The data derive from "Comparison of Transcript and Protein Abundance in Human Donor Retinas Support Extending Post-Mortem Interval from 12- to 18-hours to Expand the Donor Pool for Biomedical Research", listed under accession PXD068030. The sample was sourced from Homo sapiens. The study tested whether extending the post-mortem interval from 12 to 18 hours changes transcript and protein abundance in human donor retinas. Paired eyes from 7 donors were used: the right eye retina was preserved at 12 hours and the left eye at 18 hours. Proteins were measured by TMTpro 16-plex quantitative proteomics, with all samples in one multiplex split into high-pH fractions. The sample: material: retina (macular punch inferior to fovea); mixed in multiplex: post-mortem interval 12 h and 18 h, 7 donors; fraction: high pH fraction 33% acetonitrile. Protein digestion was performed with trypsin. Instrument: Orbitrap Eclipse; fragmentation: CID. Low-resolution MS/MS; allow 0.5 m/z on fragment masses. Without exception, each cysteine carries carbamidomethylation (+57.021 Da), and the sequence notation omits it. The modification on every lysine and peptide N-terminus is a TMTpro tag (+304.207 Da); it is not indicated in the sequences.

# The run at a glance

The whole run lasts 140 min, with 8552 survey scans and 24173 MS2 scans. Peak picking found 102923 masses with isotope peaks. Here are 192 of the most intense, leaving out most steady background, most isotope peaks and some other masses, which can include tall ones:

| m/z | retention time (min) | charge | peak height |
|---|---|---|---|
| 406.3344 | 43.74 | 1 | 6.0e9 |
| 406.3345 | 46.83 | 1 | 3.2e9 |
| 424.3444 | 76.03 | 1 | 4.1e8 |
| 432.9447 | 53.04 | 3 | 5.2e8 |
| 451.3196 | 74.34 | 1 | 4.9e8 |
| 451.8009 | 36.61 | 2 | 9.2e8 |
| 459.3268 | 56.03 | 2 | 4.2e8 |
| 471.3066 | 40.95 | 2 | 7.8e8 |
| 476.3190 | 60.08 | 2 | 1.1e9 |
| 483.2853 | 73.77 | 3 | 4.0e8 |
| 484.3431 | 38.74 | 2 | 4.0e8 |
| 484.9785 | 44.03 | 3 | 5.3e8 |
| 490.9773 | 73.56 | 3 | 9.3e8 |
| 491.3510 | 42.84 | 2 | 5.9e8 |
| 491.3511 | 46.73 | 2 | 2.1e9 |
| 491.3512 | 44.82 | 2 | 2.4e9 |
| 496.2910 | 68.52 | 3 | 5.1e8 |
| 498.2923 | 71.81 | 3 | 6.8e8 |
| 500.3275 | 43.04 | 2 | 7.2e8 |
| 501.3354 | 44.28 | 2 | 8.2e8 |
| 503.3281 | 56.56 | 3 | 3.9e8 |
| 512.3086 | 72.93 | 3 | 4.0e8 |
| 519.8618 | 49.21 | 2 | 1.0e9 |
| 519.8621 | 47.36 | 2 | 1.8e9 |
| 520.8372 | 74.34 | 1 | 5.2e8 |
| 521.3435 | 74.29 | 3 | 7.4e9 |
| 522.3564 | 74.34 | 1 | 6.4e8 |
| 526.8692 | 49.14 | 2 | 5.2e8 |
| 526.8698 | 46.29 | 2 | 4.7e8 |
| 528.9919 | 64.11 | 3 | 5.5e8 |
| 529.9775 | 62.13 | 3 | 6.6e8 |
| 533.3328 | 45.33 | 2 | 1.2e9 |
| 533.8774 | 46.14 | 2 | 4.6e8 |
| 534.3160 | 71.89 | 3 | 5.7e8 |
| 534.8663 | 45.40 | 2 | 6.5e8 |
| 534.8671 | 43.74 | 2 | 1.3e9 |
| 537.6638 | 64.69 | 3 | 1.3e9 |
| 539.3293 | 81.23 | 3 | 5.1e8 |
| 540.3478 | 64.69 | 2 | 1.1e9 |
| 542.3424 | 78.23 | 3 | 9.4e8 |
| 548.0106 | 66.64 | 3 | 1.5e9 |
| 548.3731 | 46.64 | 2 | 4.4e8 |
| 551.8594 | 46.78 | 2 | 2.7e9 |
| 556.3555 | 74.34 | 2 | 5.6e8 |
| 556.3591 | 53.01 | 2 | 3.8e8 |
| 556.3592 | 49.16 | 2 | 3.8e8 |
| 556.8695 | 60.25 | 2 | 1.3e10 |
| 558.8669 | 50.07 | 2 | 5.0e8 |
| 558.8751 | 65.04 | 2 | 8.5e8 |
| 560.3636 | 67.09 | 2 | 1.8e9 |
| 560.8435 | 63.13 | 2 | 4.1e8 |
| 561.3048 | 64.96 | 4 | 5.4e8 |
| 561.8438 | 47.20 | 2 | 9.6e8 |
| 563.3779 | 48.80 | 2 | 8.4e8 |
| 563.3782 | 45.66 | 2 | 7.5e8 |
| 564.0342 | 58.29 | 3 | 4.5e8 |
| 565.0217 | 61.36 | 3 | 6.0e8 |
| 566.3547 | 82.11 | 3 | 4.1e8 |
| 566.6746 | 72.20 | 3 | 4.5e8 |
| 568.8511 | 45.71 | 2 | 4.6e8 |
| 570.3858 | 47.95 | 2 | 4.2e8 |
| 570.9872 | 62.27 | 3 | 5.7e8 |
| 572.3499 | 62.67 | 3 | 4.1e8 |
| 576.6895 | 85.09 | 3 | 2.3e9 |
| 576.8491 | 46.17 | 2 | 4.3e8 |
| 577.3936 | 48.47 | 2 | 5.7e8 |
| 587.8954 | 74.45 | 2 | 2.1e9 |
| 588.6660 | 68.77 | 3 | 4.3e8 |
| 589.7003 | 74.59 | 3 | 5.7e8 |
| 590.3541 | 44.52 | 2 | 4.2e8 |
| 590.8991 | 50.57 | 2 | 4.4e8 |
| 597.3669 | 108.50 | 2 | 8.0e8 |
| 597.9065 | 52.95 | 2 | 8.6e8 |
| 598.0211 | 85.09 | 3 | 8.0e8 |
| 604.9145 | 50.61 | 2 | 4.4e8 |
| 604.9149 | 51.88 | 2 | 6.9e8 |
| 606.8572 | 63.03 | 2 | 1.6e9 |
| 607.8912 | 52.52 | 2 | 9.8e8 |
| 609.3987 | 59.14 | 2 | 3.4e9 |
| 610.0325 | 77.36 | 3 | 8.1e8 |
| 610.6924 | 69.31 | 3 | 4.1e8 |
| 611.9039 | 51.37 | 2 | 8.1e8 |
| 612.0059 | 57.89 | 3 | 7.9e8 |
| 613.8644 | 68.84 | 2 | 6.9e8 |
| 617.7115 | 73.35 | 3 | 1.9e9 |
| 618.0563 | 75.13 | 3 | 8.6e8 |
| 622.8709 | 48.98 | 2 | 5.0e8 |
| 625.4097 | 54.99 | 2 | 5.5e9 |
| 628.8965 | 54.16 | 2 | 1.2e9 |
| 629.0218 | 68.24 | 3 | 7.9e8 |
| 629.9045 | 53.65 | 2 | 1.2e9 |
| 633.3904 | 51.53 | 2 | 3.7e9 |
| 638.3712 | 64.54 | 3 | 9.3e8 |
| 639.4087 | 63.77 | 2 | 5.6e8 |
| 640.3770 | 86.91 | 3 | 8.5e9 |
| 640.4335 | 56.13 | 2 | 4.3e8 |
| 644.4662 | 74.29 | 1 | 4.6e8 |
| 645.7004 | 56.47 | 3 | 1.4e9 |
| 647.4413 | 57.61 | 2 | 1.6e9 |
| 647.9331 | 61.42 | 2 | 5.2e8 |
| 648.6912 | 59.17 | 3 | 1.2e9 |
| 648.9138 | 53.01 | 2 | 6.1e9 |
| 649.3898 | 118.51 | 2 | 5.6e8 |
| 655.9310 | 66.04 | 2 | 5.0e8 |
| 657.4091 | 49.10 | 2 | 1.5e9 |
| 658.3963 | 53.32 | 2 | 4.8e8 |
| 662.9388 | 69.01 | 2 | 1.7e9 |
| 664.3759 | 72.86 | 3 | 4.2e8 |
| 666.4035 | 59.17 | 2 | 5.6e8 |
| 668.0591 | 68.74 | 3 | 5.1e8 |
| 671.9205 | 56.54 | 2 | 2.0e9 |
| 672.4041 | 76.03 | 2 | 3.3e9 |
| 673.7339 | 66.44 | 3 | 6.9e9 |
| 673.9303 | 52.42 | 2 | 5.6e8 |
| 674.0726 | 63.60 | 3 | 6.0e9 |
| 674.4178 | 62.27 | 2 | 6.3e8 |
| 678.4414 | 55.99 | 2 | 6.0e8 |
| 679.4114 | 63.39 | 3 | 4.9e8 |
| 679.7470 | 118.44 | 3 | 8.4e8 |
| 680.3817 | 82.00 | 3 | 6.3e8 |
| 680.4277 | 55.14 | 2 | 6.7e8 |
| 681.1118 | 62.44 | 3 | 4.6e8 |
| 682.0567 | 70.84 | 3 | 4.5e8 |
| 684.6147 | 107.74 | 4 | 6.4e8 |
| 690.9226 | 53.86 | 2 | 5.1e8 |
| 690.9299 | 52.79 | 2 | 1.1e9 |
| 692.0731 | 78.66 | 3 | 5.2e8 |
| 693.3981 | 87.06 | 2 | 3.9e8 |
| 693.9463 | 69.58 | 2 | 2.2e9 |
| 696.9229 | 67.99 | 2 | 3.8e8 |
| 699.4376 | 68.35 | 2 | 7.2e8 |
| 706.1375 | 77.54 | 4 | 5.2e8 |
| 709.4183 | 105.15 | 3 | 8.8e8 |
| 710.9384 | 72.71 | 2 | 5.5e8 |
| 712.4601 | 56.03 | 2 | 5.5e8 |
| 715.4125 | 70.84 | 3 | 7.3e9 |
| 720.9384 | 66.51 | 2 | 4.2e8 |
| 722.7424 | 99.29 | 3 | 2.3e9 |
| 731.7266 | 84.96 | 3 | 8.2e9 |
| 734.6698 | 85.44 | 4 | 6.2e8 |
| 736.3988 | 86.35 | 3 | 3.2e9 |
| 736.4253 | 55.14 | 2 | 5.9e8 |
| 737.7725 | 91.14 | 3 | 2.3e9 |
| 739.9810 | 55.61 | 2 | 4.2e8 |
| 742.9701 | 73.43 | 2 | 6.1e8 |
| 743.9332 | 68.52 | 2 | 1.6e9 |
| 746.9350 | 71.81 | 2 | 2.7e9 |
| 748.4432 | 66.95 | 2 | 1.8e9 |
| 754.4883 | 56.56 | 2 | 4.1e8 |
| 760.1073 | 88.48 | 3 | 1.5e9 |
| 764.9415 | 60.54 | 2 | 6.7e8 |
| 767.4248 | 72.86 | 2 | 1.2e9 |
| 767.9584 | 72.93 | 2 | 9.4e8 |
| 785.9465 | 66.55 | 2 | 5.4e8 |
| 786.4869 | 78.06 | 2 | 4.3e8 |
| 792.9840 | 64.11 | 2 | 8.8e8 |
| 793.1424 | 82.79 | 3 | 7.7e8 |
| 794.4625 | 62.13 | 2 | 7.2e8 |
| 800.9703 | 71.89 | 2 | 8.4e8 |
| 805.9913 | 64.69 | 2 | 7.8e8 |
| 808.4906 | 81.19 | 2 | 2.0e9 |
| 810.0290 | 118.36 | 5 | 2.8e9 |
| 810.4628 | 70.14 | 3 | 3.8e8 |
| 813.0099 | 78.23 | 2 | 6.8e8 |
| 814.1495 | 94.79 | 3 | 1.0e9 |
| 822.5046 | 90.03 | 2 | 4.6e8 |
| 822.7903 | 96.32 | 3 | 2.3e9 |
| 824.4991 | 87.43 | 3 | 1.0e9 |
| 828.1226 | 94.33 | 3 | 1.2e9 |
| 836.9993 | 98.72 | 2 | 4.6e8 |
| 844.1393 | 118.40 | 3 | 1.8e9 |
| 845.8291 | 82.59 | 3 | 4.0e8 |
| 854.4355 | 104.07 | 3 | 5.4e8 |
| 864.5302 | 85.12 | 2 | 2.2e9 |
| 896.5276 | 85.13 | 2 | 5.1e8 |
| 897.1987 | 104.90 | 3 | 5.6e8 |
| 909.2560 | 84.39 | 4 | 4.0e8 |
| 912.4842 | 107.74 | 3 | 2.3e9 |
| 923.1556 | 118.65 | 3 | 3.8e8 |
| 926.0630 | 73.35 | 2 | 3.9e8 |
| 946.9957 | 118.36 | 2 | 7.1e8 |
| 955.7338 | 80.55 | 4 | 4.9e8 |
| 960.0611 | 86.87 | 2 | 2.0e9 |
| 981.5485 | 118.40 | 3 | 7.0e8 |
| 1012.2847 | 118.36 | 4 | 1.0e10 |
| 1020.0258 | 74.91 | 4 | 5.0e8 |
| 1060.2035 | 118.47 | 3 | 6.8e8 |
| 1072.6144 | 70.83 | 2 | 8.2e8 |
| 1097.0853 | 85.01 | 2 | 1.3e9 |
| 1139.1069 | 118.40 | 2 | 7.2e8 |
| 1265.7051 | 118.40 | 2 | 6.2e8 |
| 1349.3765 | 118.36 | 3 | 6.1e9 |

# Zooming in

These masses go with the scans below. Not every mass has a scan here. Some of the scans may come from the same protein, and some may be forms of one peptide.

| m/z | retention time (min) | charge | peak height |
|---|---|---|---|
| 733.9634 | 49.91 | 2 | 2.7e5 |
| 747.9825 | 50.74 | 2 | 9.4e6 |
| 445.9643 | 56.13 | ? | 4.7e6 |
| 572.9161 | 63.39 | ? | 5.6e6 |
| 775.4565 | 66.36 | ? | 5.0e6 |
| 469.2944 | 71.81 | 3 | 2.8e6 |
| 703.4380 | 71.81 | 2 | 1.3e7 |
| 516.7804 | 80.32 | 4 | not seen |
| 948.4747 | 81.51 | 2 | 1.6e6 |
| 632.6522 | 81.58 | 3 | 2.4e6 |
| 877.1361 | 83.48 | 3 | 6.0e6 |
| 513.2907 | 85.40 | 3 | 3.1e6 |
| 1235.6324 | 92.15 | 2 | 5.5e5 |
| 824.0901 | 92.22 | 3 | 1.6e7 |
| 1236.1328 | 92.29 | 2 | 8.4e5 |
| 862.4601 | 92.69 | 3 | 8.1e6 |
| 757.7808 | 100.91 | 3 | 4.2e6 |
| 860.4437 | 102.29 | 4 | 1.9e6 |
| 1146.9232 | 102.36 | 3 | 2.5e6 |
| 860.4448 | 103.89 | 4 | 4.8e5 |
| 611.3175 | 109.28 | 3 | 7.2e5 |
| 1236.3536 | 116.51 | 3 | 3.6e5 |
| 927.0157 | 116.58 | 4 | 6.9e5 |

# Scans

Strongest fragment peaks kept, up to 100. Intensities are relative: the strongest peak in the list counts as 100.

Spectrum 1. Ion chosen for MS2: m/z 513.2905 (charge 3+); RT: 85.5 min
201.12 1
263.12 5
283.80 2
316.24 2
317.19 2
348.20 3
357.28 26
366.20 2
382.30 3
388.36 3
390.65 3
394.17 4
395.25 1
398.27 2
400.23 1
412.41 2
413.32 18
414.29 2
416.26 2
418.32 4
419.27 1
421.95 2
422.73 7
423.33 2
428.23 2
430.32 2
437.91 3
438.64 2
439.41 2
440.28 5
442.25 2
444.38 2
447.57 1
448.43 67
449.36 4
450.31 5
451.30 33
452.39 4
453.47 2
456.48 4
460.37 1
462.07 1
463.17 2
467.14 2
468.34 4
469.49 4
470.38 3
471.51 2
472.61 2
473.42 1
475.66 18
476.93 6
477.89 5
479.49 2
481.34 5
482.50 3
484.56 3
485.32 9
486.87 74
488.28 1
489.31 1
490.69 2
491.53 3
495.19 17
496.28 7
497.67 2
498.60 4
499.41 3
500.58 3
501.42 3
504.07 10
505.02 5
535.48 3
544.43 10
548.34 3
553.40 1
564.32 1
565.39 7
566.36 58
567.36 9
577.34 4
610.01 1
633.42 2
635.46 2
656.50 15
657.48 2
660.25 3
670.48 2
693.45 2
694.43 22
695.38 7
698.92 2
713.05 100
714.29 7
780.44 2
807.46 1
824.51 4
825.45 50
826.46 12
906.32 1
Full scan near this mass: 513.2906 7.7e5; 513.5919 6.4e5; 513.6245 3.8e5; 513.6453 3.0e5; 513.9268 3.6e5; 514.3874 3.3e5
Interpreted peaks: 451.30 y1 +K, 566.36 y2 +D, 357.28 y3++ +F, 422.73 y4++ +M, 418.32 b1 +L, 565.39 b2 +F, 694.43 b3 +E, 825.45 b4 +M, 413.32 b4++, 486.87 b5++ +F, 544.43 b6++ +D, 419.27 b1 M+1, 452.39 y1 M+1, 567.36 y2 M+1, 826.46 b4 M+1
Best hit: LFEMFDK (99%)
From: ATP-binding cassette sub-family G member 4 (ABCG4, Q9H172)

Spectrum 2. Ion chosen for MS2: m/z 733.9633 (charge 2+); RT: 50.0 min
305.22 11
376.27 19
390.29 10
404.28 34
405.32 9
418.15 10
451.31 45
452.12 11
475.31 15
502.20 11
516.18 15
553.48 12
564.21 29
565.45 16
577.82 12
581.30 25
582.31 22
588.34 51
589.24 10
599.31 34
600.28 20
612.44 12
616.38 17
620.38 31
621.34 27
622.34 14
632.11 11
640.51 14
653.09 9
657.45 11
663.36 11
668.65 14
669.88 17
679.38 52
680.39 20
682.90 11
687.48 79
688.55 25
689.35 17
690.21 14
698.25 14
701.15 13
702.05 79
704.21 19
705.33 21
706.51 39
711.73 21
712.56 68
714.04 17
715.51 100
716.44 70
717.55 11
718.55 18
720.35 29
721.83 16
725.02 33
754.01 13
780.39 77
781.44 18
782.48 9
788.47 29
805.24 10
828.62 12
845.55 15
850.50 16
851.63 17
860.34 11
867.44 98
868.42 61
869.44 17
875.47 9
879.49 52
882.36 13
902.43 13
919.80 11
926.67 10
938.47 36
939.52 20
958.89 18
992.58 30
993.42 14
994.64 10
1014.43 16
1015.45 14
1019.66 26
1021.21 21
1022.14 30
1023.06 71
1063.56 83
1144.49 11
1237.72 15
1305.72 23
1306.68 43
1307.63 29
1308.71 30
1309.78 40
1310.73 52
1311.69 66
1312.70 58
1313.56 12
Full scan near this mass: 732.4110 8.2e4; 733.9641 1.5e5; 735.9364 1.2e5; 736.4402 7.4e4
Interpreted peaks: 451.31 y1 +K, 622.34 y3 +GN, 679.38 y4 +G, 780.39 y5 +T, 879.49 y6 +V, 992.58 y7 +L, 1063.56 y8 +A, 404.28 b1 +V, 475.31 b2 +A, 588.34 b3 +L, 687.48 b4 +V, 788.47 b5 +T, 845.55 b6 +G, 376.27 a1, 725.02 precursor-H2O++, 405.32 b1 M+1, 452.12 y1 M+1, 589.24 b3 M+1, 680.39 y4 M+1, 688.55 b4 M+1, 781.44 y5 M+1, 993.42 y7 M+1
Best hit: VALVTGGNK (99%)
From: Carbonyl reductase [NADPH] 1 (CBR1, P16152)

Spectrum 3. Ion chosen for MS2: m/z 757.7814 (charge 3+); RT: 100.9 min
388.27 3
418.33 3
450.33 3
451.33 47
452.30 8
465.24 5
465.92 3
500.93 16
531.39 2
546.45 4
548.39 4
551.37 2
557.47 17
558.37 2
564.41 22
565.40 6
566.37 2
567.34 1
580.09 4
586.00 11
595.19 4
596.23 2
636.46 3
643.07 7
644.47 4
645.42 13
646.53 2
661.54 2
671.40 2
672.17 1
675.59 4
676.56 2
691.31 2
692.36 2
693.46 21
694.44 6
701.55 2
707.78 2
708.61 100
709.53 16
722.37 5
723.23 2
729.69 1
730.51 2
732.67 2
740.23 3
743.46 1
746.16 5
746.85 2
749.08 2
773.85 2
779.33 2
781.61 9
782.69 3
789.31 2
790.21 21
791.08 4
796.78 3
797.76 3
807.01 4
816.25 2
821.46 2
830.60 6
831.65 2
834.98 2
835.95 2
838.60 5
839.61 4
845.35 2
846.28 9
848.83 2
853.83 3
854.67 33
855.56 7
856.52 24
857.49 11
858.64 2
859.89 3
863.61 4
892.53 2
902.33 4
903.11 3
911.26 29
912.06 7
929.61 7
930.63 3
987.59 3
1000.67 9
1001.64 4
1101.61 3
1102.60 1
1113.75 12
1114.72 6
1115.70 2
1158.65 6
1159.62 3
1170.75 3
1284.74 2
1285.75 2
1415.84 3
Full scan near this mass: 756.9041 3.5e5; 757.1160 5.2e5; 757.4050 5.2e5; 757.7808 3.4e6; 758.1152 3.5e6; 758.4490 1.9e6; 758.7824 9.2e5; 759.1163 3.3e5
Interpreted peaks: 451.33 y1 +K, 564.41 y2 +L, 693.46 y3 +E, 856.52 y4 +Y, 987.59 y5 +M, 1101.61 y6 +N, 1158.65 y7 +G, 636.46 y8++ +L, 418.33 b1 +I, 644.47 b3 +LL, 701.55 b4 +G, 830.60 b5 +E, 929.61 b6 +V, 1000.67 b7 +A, 500.93 b7++, 1113.75 b8 +L, 557.47 b8++, 1170.75 b9 +G, 586.00 b9++, 643.07 b10++ +N, 1415.84 b11 +M, 708.61 b11++, 790.21 b12++ +Y, 854.67 b13++ +E, 911.26 b14++ +L, 546.45 y2-H2O, 838.60 y4-H2O, 548.39 b8-H2O++, 452.30 y1 M+1, 565.40 y2 M+1, 694.44 y3 M+1, 831.65 b5 M+1, 857.49 y4 M+1, 930.63 b6 M+1, 1001.64 b7 M+1, 1102.60 y6 M+1, 1114.72 b8 M+1, 1159.62 y7 M+1
Best hit: ILLGEVALGNMYELK (99%)
From: Poly [ADP-ribose] polymerase 1 (PARP1, P09874)

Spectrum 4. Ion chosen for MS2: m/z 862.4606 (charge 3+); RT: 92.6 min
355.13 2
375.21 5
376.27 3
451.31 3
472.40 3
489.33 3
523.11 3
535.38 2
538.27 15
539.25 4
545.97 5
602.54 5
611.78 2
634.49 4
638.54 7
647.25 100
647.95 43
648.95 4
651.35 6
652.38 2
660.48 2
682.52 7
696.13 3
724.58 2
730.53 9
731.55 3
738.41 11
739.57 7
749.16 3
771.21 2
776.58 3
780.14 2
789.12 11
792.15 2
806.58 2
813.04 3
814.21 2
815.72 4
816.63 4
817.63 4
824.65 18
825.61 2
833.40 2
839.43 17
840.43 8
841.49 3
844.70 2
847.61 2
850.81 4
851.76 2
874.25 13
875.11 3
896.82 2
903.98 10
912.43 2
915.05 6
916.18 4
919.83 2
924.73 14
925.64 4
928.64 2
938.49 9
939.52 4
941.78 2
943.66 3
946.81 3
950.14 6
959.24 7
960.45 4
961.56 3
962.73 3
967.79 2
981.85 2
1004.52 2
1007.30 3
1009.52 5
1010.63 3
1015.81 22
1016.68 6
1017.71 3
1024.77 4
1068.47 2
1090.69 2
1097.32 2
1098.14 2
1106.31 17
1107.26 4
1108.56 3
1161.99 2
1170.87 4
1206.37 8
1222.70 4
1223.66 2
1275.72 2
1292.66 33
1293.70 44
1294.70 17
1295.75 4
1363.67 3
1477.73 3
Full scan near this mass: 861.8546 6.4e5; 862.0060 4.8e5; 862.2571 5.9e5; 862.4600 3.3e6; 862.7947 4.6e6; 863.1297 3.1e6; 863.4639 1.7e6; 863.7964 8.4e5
Interpreted peaks: 375.21 y3 +EAR, 538.27 y4 +Y, 651.35 y5 +L, 738.41 y6 +S, 839.43 y7 +T, 938.49 y8 +V, 1009.52 y9 +A, 1292.66 y11 +PW, 1363.67 y12 +A, 682.52 y12++, 1477.73 y13 +N, 813.04 y14++ +F, 928.64 y17++ +SGS, 489.33 b2 +AI, 602.54 b3 +L, 730.53 b4 +Q, 817.63 b5 +S, 1108.56 b8 +GSF, 1222.70 b9 +N, 1293.70 b10 +A, 789.12 b12++ +PW, 824.65 b13++ +A, 874.25 b14++ +V, 924.73 b15++ +T, 1106.31 b18++ +SLY, 1015.81 b17-H2O++, 647.25 b10++ or y11++, 539.25 y4 M+1, 652.38 y5 M+1, 731.55 b4 M+1, 840.43 y7 M+1, 939.52 y8 M+1, 1010.63 y9 M+1, 1223.66 b9 M+1, 1294.70 b10 M+1
Best hit: AILQSGSFNAPWAVTSLYEAR (99%)
From: Cholinesterase (BCHE, P06276)

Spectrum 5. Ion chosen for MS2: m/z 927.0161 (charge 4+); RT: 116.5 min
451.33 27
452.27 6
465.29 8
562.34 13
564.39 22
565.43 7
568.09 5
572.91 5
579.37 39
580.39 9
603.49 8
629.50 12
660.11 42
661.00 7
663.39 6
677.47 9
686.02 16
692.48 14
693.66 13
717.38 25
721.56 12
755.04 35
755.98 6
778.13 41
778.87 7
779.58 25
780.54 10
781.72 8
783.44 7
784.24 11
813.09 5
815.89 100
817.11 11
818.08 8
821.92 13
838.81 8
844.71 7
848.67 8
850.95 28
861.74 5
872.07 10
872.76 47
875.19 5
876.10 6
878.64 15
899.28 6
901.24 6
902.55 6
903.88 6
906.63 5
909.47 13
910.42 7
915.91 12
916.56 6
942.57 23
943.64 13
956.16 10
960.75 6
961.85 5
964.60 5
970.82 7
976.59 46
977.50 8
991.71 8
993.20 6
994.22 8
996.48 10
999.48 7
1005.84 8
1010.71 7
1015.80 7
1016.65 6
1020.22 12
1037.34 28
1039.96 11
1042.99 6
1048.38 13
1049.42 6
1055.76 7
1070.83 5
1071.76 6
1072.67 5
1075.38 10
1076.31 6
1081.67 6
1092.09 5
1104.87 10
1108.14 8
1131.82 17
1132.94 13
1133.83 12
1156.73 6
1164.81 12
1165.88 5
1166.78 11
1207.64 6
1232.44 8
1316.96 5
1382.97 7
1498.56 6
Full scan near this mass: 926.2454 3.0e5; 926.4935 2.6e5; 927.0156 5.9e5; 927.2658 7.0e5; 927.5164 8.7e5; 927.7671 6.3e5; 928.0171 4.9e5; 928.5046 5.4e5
Interpreted peaks: 451.33 y1 +K, 579.37 y2 +Q, 692.48 y3 +L, 779.58 y4 +S, 942.57 y5 +Y, 1055.76 y6 +L, 1156.73 y7 +T, 993.20 y15++, 909.47 b6, 603.49 b9++ +PQA, 660.11 b10++ +L, 1039.96 b17++, 1075.38 b18++ +A, 1131.82 b19++ +L, 562.34 y2-NH3, 452.27 y1 M+1, 580.39 y2 M+1, 910.42 b6 M+1, 943.64 y5 M+1
Best hit: LHAGPEPQALPAFSDLEALSLSTLYSLQK (99%)
From: RING finger protein unkempt homolog (UNK, Q9C0B0)

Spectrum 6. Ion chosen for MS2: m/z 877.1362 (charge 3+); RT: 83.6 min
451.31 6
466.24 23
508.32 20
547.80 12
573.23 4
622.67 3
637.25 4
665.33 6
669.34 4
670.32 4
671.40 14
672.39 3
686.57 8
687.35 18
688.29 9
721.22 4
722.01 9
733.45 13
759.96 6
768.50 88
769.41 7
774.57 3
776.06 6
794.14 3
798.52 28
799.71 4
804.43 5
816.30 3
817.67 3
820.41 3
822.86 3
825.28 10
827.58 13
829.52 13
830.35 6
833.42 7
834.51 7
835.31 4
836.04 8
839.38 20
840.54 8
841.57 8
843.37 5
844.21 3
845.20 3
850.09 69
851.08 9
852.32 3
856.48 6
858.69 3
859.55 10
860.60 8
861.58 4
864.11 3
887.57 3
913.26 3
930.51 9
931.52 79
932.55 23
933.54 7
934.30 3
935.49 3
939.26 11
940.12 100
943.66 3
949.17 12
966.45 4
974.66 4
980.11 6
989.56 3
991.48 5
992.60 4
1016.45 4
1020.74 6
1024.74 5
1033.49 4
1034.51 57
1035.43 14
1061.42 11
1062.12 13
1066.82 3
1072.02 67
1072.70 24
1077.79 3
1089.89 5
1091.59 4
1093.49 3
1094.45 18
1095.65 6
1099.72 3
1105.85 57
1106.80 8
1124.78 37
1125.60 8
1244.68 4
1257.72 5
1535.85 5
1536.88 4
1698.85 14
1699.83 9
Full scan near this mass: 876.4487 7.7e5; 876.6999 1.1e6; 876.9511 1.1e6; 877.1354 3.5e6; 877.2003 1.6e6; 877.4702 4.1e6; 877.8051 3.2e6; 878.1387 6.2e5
Interpreted peaks: 451.31 y1 +K, 508.32 y2 +G, 671.40 y3 +Y, 834.51 y4 +Y, 931.52 y5 +P, 466.24 y5++, 1094.45 y6 +Y, 547.80 y6++, 1257.72 y7 +Y, 798.52 y10++ +PLQ, 949.17 y13++ +PGF, 733.45 b5, 887.57 b7 +PG, 1034.51 b8 +F, 1244.68 b10 +PL, 687.35 b11++ +Q, 1535.85 b12 +Y, 768.50 b12++, 1698.85 b13 +Y, 850.09 b13++, 980.11 b15++ +PY, 1061.42 b16++ +Y, 859.55 a7, 672.39 y3 M+1, 932.55 y5 M+1, 1035.43 b8 M+1, 1095.65 y6 M+1, 1536.88 b12 M+1, 1699.83 b13 M+1
Best hit: GLGNSPGFPLQYYPYYGK (99%)
From: Sodium/potassium-transporting ATPase subunit beta-1 (ATP1B1, P05026)

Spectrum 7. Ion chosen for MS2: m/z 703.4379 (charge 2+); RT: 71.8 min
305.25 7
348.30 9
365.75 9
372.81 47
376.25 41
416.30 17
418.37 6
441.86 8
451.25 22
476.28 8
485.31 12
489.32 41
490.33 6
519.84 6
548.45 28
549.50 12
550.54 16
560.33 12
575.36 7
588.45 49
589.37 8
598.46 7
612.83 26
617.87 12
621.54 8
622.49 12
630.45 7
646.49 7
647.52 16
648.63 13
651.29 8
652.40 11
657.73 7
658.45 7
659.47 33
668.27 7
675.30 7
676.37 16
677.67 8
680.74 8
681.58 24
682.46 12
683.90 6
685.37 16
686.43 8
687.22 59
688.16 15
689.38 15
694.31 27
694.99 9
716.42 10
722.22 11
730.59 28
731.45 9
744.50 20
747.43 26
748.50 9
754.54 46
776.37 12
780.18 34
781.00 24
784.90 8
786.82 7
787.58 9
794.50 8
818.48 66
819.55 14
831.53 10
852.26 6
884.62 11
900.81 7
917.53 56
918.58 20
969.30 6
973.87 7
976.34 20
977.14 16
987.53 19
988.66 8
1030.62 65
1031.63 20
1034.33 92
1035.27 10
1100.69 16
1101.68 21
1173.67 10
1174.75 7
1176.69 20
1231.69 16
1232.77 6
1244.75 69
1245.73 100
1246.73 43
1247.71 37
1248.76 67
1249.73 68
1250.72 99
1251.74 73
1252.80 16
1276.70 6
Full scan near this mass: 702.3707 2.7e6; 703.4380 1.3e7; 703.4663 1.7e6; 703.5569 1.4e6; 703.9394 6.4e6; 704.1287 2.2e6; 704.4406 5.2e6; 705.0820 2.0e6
Interpreted peaks: 575.36 y5, 676.37 y6 +T, 747.43 y7 +A, 818.48 y8 +A, 917.53 y9 +V, 1030.62 y10 +L, 376.25 b1 +A, 489.32 b2 +L, 588.45 b3 +V, 659.47 b4 +A, 730.59 b5 +A, 831.53 b6 +T, 1231.69 b10, 658.45 y6-H2O, 987.53 b8-H2O, 1100.69 b9-H2O, 348.30 a1, 560.33 a3, 694.31 precursor-H2O++, 490.33 b2 M+1, 589.37 b3 M+1, 731.45 b5 M+1, 748.50 y7 M+1, 819.55 y8 M+1, 988.66 b8-H2O M+1, 1031.63 y10 M+1, 1232.77 b10 M+1
Best hit: ALVAATSSLLR (99%)
From: RPE-retinal G protein-coupled receptor (RGR, P47804)

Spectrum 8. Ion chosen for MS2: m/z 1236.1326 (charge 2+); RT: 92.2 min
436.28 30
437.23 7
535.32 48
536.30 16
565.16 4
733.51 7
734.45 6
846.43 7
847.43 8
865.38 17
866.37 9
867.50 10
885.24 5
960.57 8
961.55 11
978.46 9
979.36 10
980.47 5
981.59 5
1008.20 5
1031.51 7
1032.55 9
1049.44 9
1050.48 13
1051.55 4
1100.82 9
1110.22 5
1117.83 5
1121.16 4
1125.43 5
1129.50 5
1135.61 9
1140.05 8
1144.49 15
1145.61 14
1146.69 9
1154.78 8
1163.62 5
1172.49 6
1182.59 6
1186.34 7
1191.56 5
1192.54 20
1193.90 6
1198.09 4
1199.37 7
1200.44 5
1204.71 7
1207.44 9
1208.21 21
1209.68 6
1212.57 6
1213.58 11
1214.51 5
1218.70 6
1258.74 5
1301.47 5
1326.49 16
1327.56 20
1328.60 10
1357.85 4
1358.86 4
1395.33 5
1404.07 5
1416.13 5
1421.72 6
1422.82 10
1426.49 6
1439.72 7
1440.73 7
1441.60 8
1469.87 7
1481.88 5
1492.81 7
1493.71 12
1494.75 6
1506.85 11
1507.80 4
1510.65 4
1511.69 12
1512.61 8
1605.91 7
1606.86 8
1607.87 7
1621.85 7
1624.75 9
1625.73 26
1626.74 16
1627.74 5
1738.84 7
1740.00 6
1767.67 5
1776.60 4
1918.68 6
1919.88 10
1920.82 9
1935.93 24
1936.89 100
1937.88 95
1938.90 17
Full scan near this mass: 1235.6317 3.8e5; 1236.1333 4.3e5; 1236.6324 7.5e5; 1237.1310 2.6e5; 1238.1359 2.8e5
Interpreted peaks: 565.16 y4, 865.38 y7 +GNE, 978.46 y8 +L, 1049.44 y9 +A, 1212.57 y10 +Y, 1326.49 y11 +N, 1439.72 y12 +I, 1510.65 y13 +A, 1624.75 y14 +N, 1935.93 y17 +PTI, 436.28 b1 +M, 535.32 b2 +V, 733.51 b4 +PT, 846.43 b5 +I, 960.57 b6 +N, 1258.74 b9 +AIN, 1492.81 b11 +YA, 1605.91 b12 +L, 847.43 y7-H2O, 1032.55 y9-NH3, 1493.71 y13-NH3, 437.23 b1 M+1, 536.30 b2 M+1, 866.37 y7 M+1, 1440.73 y12 M+1, 1494.75 y13-NH3 M+1
Best hit: MVPTINAINYALGNEMVCR picked at isotope +1 (98%)
From: RPE-retinal G protein-coupled receptor (RGR, P47804)

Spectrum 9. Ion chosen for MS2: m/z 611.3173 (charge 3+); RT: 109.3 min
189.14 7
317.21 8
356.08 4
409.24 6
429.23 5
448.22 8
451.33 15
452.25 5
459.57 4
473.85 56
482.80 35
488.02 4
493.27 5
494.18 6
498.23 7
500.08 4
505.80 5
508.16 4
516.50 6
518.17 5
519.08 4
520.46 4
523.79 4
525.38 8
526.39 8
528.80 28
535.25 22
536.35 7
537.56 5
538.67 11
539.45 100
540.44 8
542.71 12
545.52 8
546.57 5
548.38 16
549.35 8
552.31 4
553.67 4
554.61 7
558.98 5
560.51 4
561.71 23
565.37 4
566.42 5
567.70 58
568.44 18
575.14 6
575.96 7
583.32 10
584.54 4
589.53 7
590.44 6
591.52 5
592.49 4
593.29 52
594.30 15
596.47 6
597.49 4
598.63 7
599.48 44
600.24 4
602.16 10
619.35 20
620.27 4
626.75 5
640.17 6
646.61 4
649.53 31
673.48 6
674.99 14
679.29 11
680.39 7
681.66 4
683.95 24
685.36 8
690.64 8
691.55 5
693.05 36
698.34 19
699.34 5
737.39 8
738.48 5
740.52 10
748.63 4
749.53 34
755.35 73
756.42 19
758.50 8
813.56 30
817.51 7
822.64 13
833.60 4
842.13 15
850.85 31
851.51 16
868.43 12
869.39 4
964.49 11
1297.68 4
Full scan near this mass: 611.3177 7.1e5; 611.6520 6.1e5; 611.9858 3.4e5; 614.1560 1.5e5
Interpreted peaks: 189.14 y2 +GL, 317.21 y3 +Q, 448.22 y4 +M, 535.25 y5 +S, 698.34 y6 +Y, 755.35 y7 +G, 868.43 y8 +L, 548.38 b2 +GW, 619.35 b3 +A, 817.51 b5 +PT, 964.49 b6 +F, 482.80 b6++, 539.45 b7++ +L, 567.70 b8++ +G, 1297.68 b9 +Y, 649.53 b9++, 693.05 b10++ +S, 758.50 b11++ +M, 822.64 b12++ +Q, 850.85 b13++ +G, 683.95 b10-H2O++, 749.53 b11-H2O++, 813.56 b12-H2O++, 842.13 b13-H2O++, 536.35 y5 M+1, 549.35 b2 M+1, 620.27 b3 M+1, 699.34 y6 M+1, 756.42 y7 M+1, 869.39 y8 M+1
Best hit: GWAPTFLGYSMQGL (99%)
From: Solute carrier family 25 member 3 (SLC25A3, Q00325)

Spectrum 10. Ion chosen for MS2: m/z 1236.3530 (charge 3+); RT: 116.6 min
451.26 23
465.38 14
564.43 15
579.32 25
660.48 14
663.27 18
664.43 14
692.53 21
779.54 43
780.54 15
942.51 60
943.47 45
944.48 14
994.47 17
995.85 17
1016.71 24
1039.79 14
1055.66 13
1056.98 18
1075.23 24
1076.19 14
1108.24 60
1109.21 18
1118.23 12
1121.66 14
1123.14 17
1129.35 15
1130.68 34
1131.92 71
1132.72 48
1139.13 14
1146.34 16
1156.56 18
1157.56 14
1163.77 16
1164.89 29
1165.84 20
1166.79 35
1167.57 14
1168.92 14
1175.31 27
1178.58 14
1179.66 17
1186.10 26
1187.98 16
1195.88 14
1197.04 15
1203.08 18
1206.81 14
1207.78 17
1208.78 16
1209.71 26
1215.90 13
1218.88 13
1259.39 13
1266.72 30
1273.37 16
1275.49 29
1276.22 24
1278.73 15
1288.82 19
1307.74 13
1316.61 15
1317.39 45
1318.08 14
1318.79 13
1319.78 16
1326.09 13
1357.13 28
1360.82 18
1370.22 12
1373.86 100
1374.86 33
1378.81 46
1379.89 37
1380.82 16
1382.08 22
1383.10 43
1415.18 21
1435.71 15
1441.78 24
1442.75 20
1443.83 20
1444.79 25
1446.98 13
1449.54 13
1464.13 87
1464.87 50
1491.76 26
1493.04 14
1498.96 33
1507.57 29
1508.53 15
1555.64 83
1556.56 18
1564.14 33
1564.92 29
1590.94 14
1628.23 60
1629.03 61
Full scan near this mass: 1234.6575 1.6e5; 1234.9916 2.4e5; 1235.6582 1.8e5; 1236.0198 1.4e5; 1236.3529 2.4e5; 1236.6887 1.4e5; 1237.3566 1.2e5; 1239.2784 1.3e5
Interpreted peaks: 451.26 y1 +K, 579.32 y2 +Q, 692.53 y3 +L, 779.54 y4 +S, 942.51 y5 +Y, 1055.66 y6 +L, 1156.56 y7 +T, 1318.79 b10, 1039.79 b17++, 1075.23 b18++ +A, 1131.92 b19++ +L, 1175.31 b20++ +S, 1275.49 b22++ +LS, 1326.09 b23++ +T, 1464.13 b25++ +LY, 1507.57 b26++ +S, 1564.14 b27++ +L, 1628.23 b28++ or y12, 943.47 y5 M+1, 1157.56 y7 M+1
Best hit: LHAGPEPQALPAFSDLEALSLSTLYSLQK picked at isotope +2 (90%)
From: RING finger protein unkempt homolog (UNK, Q9C0B0)

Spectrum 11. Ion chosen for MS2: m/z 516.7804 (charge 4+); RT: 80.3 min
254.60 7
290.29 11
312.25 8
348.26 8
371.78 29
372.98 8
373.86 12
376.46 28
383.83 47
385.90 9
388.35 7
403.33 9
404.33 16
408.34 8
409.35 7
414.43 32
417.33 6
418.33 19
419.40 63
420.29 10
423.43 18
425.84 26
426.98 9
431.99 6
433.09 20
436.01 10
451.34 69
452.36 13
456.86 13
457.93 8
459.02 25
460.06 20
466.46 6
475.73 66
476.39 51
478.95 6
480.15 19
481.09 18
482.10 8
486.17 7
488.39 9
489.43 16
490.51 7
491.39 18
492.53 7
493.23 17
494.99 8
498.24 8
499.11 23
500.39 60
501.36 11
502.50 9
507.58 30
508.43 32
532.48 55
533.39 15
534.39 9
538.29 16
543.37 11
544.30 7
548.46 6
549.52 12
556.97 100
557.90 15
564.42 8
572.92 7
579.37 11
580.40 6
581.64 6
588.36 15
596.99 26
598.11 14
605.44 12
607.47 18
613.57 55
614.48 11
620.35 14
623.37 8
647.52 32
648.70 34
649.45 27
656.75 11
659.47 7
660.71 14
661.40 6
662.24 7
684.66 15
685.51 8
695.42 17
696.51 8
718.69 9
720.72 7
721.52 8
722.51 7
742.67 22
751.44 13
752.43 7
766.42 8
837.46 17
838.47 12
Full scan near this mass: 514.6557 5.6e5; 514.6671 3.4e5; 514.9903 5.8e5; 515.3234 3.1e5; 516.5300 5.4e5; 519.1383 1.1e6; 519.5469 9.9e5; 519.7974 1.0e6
Interpreted peaks: 451.34 y1 +K, 508.43 y2 +G, 623.37 y3 +D, 543.37 y7++, 607.47 y8++ +Q, 620.35 b3 +MAI, 751.44 b4 +M, 647.52 b9++, 408.34 a1, 452.36 y1 M+1
Best hit: MAIMVQSPMFDGK picked at isotope +1 (99%)
From: Poly [ADP-ribose] polymerase 1 (PARP1, P09874)

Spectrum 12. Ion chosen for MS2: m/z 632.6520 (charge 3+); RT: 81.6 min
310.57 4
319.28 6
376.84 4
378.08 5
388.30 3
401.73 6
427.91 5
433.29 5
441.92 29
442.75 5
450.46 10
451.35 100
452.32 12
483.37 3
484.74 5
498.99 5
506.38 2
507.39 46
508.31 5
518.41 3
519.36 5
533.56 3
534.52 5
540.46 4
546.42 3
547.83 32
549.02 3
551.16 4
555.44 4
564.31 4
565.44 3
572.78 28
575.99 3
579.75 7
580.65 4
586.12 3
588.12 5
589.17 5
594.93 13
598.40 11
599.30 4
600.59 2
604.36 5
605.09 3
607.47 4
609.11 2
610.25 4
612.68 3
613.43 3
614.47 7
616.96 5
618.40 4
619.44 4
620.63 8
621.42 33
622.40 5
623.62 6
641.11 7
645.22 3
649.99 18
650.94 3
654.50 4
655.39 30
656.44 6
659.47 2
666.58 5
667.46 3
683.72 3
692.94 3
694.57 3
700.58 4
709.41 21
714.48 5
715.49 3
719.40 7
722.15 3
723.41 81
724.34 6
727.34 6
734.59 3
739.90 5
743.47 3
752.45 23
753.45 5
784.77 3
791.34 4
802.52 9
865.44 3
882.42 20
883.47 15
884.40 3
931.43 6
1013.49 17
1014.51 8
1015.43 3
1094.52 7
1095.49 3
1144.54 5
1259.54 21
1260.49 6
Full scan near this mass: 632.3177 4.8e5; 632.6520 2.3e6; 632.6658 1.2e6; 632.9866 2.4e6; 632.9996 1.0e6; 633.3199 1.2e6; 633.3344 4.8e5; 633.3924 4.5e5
Interpreted peaks: 451.35 y1 +K, 752.45 y3 +DW, 719.40 b3 +WNN, 882.42 b4 +Y, 441.92 b4++, 1013.49 b5 +M, 507.39 b5++, 1144.54 b6 +M, 572.78 b6++, 1259.54 b7 +D, 723.41 b8++ +W, 619.44 y2-H2O, 621.42 b7-H2O++, 452.32 y1 M+1, 753.45 y3 M+1, 1260.49 b7 M+1
Best hit: WNNYMMDWK (99%)
From: Cholinesterase (BCHE, P06276)

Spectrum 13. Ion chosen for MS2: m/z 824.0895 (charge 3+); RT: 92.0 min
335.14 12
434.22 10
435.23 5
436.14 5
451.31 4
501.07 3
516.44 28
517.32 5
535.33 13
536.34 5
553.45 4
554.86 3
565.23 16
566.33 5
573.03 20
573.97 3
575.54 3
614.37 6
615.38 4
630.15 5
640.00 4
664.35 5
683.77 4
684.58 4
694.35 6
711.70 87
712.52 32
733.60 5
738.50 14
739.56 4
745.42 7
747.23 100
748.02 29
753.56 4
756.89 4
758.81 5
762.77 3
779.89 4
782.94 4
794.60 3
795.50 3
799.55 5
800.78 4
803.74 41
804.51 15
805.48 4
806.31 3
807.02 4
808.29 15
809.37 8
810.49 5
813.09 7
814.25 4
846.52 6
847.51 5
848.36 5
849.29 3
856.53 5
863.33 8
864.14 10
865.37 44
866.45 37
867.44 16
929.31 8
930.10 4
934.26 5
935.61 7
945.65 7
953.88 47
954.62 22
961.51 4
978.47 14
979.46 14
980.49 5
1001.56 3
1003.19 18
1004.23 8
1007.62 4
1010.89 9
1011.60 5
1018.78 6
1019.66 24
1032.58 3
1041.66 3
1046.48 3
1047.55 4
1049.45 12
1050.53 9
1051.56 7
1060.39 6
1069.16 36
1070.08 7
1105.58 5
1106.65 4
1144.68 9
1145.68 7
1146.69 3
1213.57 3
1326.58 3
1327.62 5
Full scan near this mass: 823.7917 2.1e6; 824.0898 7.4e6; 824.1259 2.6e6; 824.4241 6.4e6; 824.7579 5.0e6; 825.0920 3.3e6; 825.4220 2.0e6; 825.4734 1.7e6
Interpreted peaks: 335.14 y2 +CR, 434.22 y3 +V, 565.23 y4 +M, 694.35 y5 +E, 808.29 y6 +N, 865.37 y7 +G, 978.47 y8 +L, 1049.45 y9 +A, 1326.58 y11 +NY, 535.33 b2 +MV, 846.52 b5 +PTI, 1144.68 b8 +NAI, 573.03 b8++, 711.70 b10++ +NY, 747.23 b11++ +A, 803.74 b12++ +L, 953.88 b15++ +GNE, 614.37 b3-H2O, 516.44 y9-H2O++ or b7++, 536.34 b2 M+1, 566.33 y4 M+1, 809.37 y6 M+1, 1050.53 y9 M+1, 1145.68 b8 M+1
Best hit: MVPTINAINYALGNEMVCR (99%)
From: RPE-retinal G protein-coupled receptor (RGR, P47804)

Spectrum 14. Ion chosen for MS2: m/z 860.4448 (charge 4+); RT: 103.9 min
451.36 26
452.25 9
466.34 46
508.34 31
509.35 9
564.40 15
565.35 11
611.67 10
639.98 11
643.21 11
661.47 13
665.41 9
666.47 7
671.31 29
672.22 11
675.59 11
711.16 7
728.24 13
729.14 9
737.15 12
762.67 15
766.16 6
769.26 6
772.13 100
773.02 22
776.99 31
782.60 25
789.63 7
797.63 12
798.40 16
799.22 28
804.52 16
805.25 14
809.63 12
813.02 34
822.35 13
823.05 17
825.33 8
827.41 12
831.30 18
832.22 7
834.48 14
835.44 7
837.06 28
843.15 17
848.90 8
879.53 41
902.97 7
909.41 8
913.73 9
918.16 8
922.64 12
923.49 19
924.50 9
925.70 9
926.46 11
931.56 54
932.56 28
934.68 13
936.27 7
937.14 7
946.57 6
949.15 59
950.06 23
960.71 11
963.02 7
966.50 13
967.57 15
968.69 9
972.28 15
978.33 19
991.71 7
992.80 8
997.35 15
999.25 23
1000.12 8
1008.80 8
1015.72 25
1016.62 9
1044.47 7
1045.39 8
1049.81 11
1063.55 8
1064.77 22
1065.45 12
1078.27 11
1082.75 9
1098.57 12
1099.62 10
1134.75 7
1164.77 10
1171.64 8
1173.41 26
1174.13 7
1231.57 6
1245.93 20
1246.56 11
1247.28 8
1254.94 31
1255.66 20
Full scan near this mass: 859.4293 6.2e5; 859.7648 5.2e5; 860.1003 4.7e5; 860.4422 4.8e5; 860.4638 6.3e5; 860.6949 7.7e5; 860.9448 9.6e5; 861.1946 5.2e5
Relative to scan 6, this peptide measures about 809.36 Da heavier. Recurring here: that scan's y1, y2, y3, y4, y5, y5++ and y13++. Shifted by that mass, divided by the ion's charge: scan 6's b12++ to 1173.41 (b19++ here), b13++ to 1254.94 (b20++ here).
Interpreted peaks: 451.36 y1 +K, 508.34 y2 +G, 671.31 y3 +Y, 834.48 y4 +Y, 931.56 y5 +P, 466.34 y5++, 949.15 y13++, 992.80 y14++ +S, 1049.81 y15++ +N, 1078.27 y16++ +G, 1134.75 y17++ +L, 804.52 b5, 967.57 b6 +Y, 1171.64 b8 +FG, 772.13 b12++, 848.90 b14++ +PG, 922.64 b15++ +F, 1173.41 b19++, 1254.94 b20++ +Y, 452.25 y1 M+1, 509.35 y2 M+1, 672.22 y3 M+1, 835.44 y4 M+1, 932.56 y5 M+1, 968.69 b6 M+1
Best hit: VGN[Deamidated]VEYFGLGNSPGFPLQYYPYYGK (90%)
From: Sodium/potassium-transporting ATPase subunit beta-1 (ATP1B1, P05026)

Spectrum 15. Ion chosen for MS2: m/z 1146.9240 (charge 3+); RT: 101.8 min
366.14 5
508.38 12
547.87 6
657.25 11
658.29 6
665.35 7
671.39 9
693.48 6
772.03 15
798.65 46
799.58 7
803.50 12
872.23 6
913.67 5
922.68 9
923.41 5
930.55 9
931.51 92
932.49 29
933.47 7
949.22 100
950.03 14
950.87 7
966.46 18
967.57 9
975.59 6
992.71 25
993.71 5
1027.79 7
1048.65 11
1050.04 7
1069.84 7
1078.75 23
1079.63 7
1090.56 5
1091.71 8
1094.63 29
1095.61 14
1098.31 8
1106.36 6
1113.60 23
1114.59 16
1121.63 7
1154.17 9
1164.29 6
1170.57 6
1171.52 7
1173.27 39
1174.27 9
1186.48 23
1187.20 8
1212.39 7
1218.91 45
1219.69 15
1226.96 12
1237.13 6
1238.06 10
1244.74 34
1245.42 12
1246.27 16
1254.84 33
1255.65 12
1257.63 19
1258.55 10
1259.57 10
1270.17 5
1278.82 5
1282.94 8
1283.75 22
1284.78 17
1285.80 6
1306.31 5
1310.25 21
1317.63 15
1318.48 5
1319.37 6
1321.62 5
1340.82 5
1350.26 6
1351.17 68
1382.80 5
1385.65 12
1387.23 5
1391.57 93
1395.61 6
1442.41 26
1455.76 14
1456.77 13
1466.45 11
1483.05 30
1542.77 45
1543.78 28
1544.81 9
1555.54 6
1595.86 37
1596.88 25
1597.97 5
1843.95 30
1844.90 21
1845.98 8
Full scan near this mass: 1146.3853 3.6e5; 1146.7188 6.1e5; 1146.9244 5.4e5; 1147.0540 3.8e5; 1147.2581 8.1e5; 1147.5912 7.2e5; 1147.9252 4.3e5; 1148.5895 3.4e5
The same neutral mass as scan 14, at another charge, but 2 min earlier. A modification may sit on another residue here, which would move the fragments between the two sites. Shared peaks include scan 14's b20++, y2, y3, y5, y13++, y14++, y15++ and y16++.
Interpreted peaks: 508.38 y2 +GK, 671.39 y3 +Y, 931.51 y5 +PY, 1094.63 y6 +Y, 547.87 y6++, 1257.63 y7 +Y, 1385.65 y8 +Q, 693.48 y8++, 1595.86 y10 +PL, 798.65 y10++, 949.22 y13++ +PGF, 992.71 y14++ +S, 1050.04 y15++ +N[Deamidated], 1078.75 y16++ +G, 1237.13 y19++ +FGL, 803.50 b5, 966.46 b6 +Y, 1113.60 b7 +F, 1170.57 b8 +G, 1283.75 b9 +L, 1340.82 b10 +G, 1455.76 b11 +N[Deamidated], 1542.77 b12 +S, 772.03 b12++, 1843.95 b15 +PGF, 922.68 b15++, 1027.79 b17++ +PL, 1091.71 b18++ +Q, 1173.27 b19++ +Y, 1254.84 b20++ +Y, 1466.45 b23++ +PYY, 932.49 y5 M+1, 967.57 b6 M+1, 1114.59 b7 M+1, 1258.55 y7 M+1, 1284.78 b9 M+1, 1456.77 b11 M+1, 1543.78 b12 M+1, 1596.88 y10 M+1, 1844.90 b15 M+1
Best hit: VGNVEYFGLGN[Deamidated]SPGFPLQYYPYYGK (98%)
From: Sodium/potassium-transporting ATPase subunit beta-1 (ATP1B1, P05026)

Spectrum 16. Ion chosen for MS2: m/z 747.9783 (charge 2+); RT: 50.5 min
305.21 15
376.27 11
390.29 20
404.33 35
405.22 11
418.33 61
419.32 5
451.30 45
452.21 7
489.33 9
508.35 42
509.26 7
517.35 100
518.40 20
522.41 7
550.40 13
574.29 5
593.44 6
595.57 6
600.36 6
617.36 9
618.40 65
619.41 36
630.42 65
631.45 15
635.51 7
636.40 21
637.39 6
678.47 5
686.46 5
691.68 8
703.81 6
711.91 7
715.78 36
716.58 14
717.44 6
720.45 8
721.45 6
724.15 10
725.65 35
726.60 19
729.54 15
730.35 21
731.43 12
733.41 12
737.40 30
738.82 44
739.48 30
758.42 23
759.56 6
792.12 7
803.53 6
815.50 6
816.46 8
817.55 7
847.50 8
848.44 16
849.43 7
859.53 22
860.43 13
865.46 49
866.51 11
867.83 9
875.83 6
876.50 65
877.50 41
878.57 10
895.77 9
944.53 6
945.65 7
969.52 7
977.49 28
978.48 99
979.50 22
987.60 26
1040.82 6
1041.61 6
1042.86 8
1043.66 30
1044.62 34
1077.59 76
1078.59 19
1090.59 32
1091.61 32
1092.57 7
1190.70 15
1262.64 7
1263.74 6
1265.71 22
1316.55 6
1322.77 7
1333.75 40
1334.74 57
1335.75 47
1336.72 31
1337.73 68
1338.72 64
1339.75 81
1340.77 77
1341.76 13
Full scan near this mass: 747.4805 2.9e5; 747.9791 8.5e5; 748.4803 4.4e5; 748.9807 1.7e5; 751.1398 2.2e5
Interpreted peaks: 451.30 y1 +K, 508.35 y2 +G, 636.40 y3 +Q, 737.40 y4 +T, 865.46 y5 +Q, 978.48 y6 +I, 1077.59 y7 +V, 418.33 b1 +L, 517.35 b2 +V, 630.42 b3 +I, 758.42 b4 +Q, 859.53 b5 +T, 987.60 b6 +Q, 1044.62 b7 +G, 618.40 y3-H2O, 720.45 y4-NH3, 847.50 y5-H2O, 848.44 y5-NH3, 969.52 b6-H2O, 390.29 a1, 489.33 a2, 738.82 precursor-H2O++, 419.32 b1 M+1, 452.21 y1 M+1, 509.26 y2 M+1, 518.40 b2 M+1, 631.45 b3 M+1, 637.39 y3 M+1, 759.56 b4 M+1, 849.43 y5-NH3 M+1, 860.43 b5 M+1, 866.51 y5 M+1, 979.50 y6 M+1, 1078.59 y7 M+1
Best hit: LVIQTQGK (99%)
From: Protein furry homolog (FRY, Q5TBA9)

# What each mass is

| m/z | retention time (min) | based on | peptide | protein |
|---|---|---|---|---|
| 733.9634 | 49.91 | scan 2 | VALVTGGNK | CBR1 |
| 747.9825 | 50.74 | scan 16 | LVIQTQGK | FRY |
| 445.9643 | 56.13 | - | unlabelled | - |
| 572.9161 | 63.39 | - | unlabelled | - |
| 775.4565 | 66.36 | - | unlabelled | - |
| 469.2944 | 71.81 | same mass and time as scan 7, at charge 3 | ALVAATSSLLR | RGR |
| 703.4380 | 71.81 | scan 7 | ALVAATSSLLR | RGR |
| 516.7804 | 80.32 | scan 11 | MAIMVQSPMFDGK picked at isotope +1 | PARP1 |
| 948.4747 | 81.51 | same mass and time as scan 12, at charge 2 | WNNYMMDWK | BCHE |
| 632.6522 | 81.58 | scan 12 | WNNYMMDWK | BCHE |
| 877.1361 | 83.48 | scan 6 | GLGNSPGFPLQYYPYYGK | ATP1B1 |
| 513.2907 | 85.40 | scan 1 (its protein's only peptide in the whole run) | LFEMFDK | ABCG4 (rests on one peptide) |
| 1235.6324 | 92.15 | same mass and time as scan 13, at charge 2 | MVPTINAINYALGNEMVCR | RGR |
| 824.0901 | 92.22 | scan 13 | MVPTINAINYALGNEMVCR | RGR |
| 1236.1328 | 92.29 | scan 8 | MVPTINAINYALGNEMVCR picked at isotope +1 | RGR |
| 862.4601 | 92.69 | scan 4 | AILQSGSFNAPWAVTSLYEAR | BCHE |
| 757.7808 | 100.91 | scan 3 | ILLGEVALGNMYELK | PARP1 |
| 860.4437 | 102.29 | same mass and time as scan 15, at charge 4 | VGNVEYFGLGN[Deamidated]SPGFPLQYYPYYGK | ATP1B1 |
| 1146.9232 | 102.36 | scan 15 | VGNVEYFGLGN[Deamidated]SPGFPLQYYPYYGK | ATP1B1 |
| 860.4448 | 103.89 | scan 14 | VGN[Deamidated]VEYFGLGNSPGFPLQYYPYYGK | ATP1B1 |
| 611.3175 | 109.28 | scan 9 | GWAPTFLGYSMQGL | SLC25A3 |
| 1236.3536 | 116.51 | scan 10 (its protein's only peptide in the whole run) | LHAGPEPQALPAFSDLEALSLSTLYSLQK picked at isotope +2 | UNK (rests on one peptide) |
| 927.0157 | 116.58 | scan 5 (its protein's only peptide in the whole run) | LHAGPEPQALPAFSDLEALSLSTLYSLQK | UNK (rests on one peptide) |

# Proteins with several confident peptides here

- Scans 3 and 11: 2 peptides of Poly [ADP-ribose] polymerase 1 (PARP1, P09874). These scans cover residues 35-47 and 919-933 of its 1014 residues.
- Scans 4 and 12: 2 peptides of Cholinesterase (BCHE, P06276). These scans cover residues 248-268 and 578-586 of its 602 residues.
- Scans 6, 14 and 15: 2 peptides of Sodium/potassium-transporting ATPase subunit beta-1 (ATP1B1, P05026). These scans cover residues 224-248 of its 303 residues.
- Scans 7, 8 and 13: 2 peptides of RPE-retinal G protein-coupled receptor (RGR, P47804). These scans cover residues 69-79 and 256-274 of its 291 residues.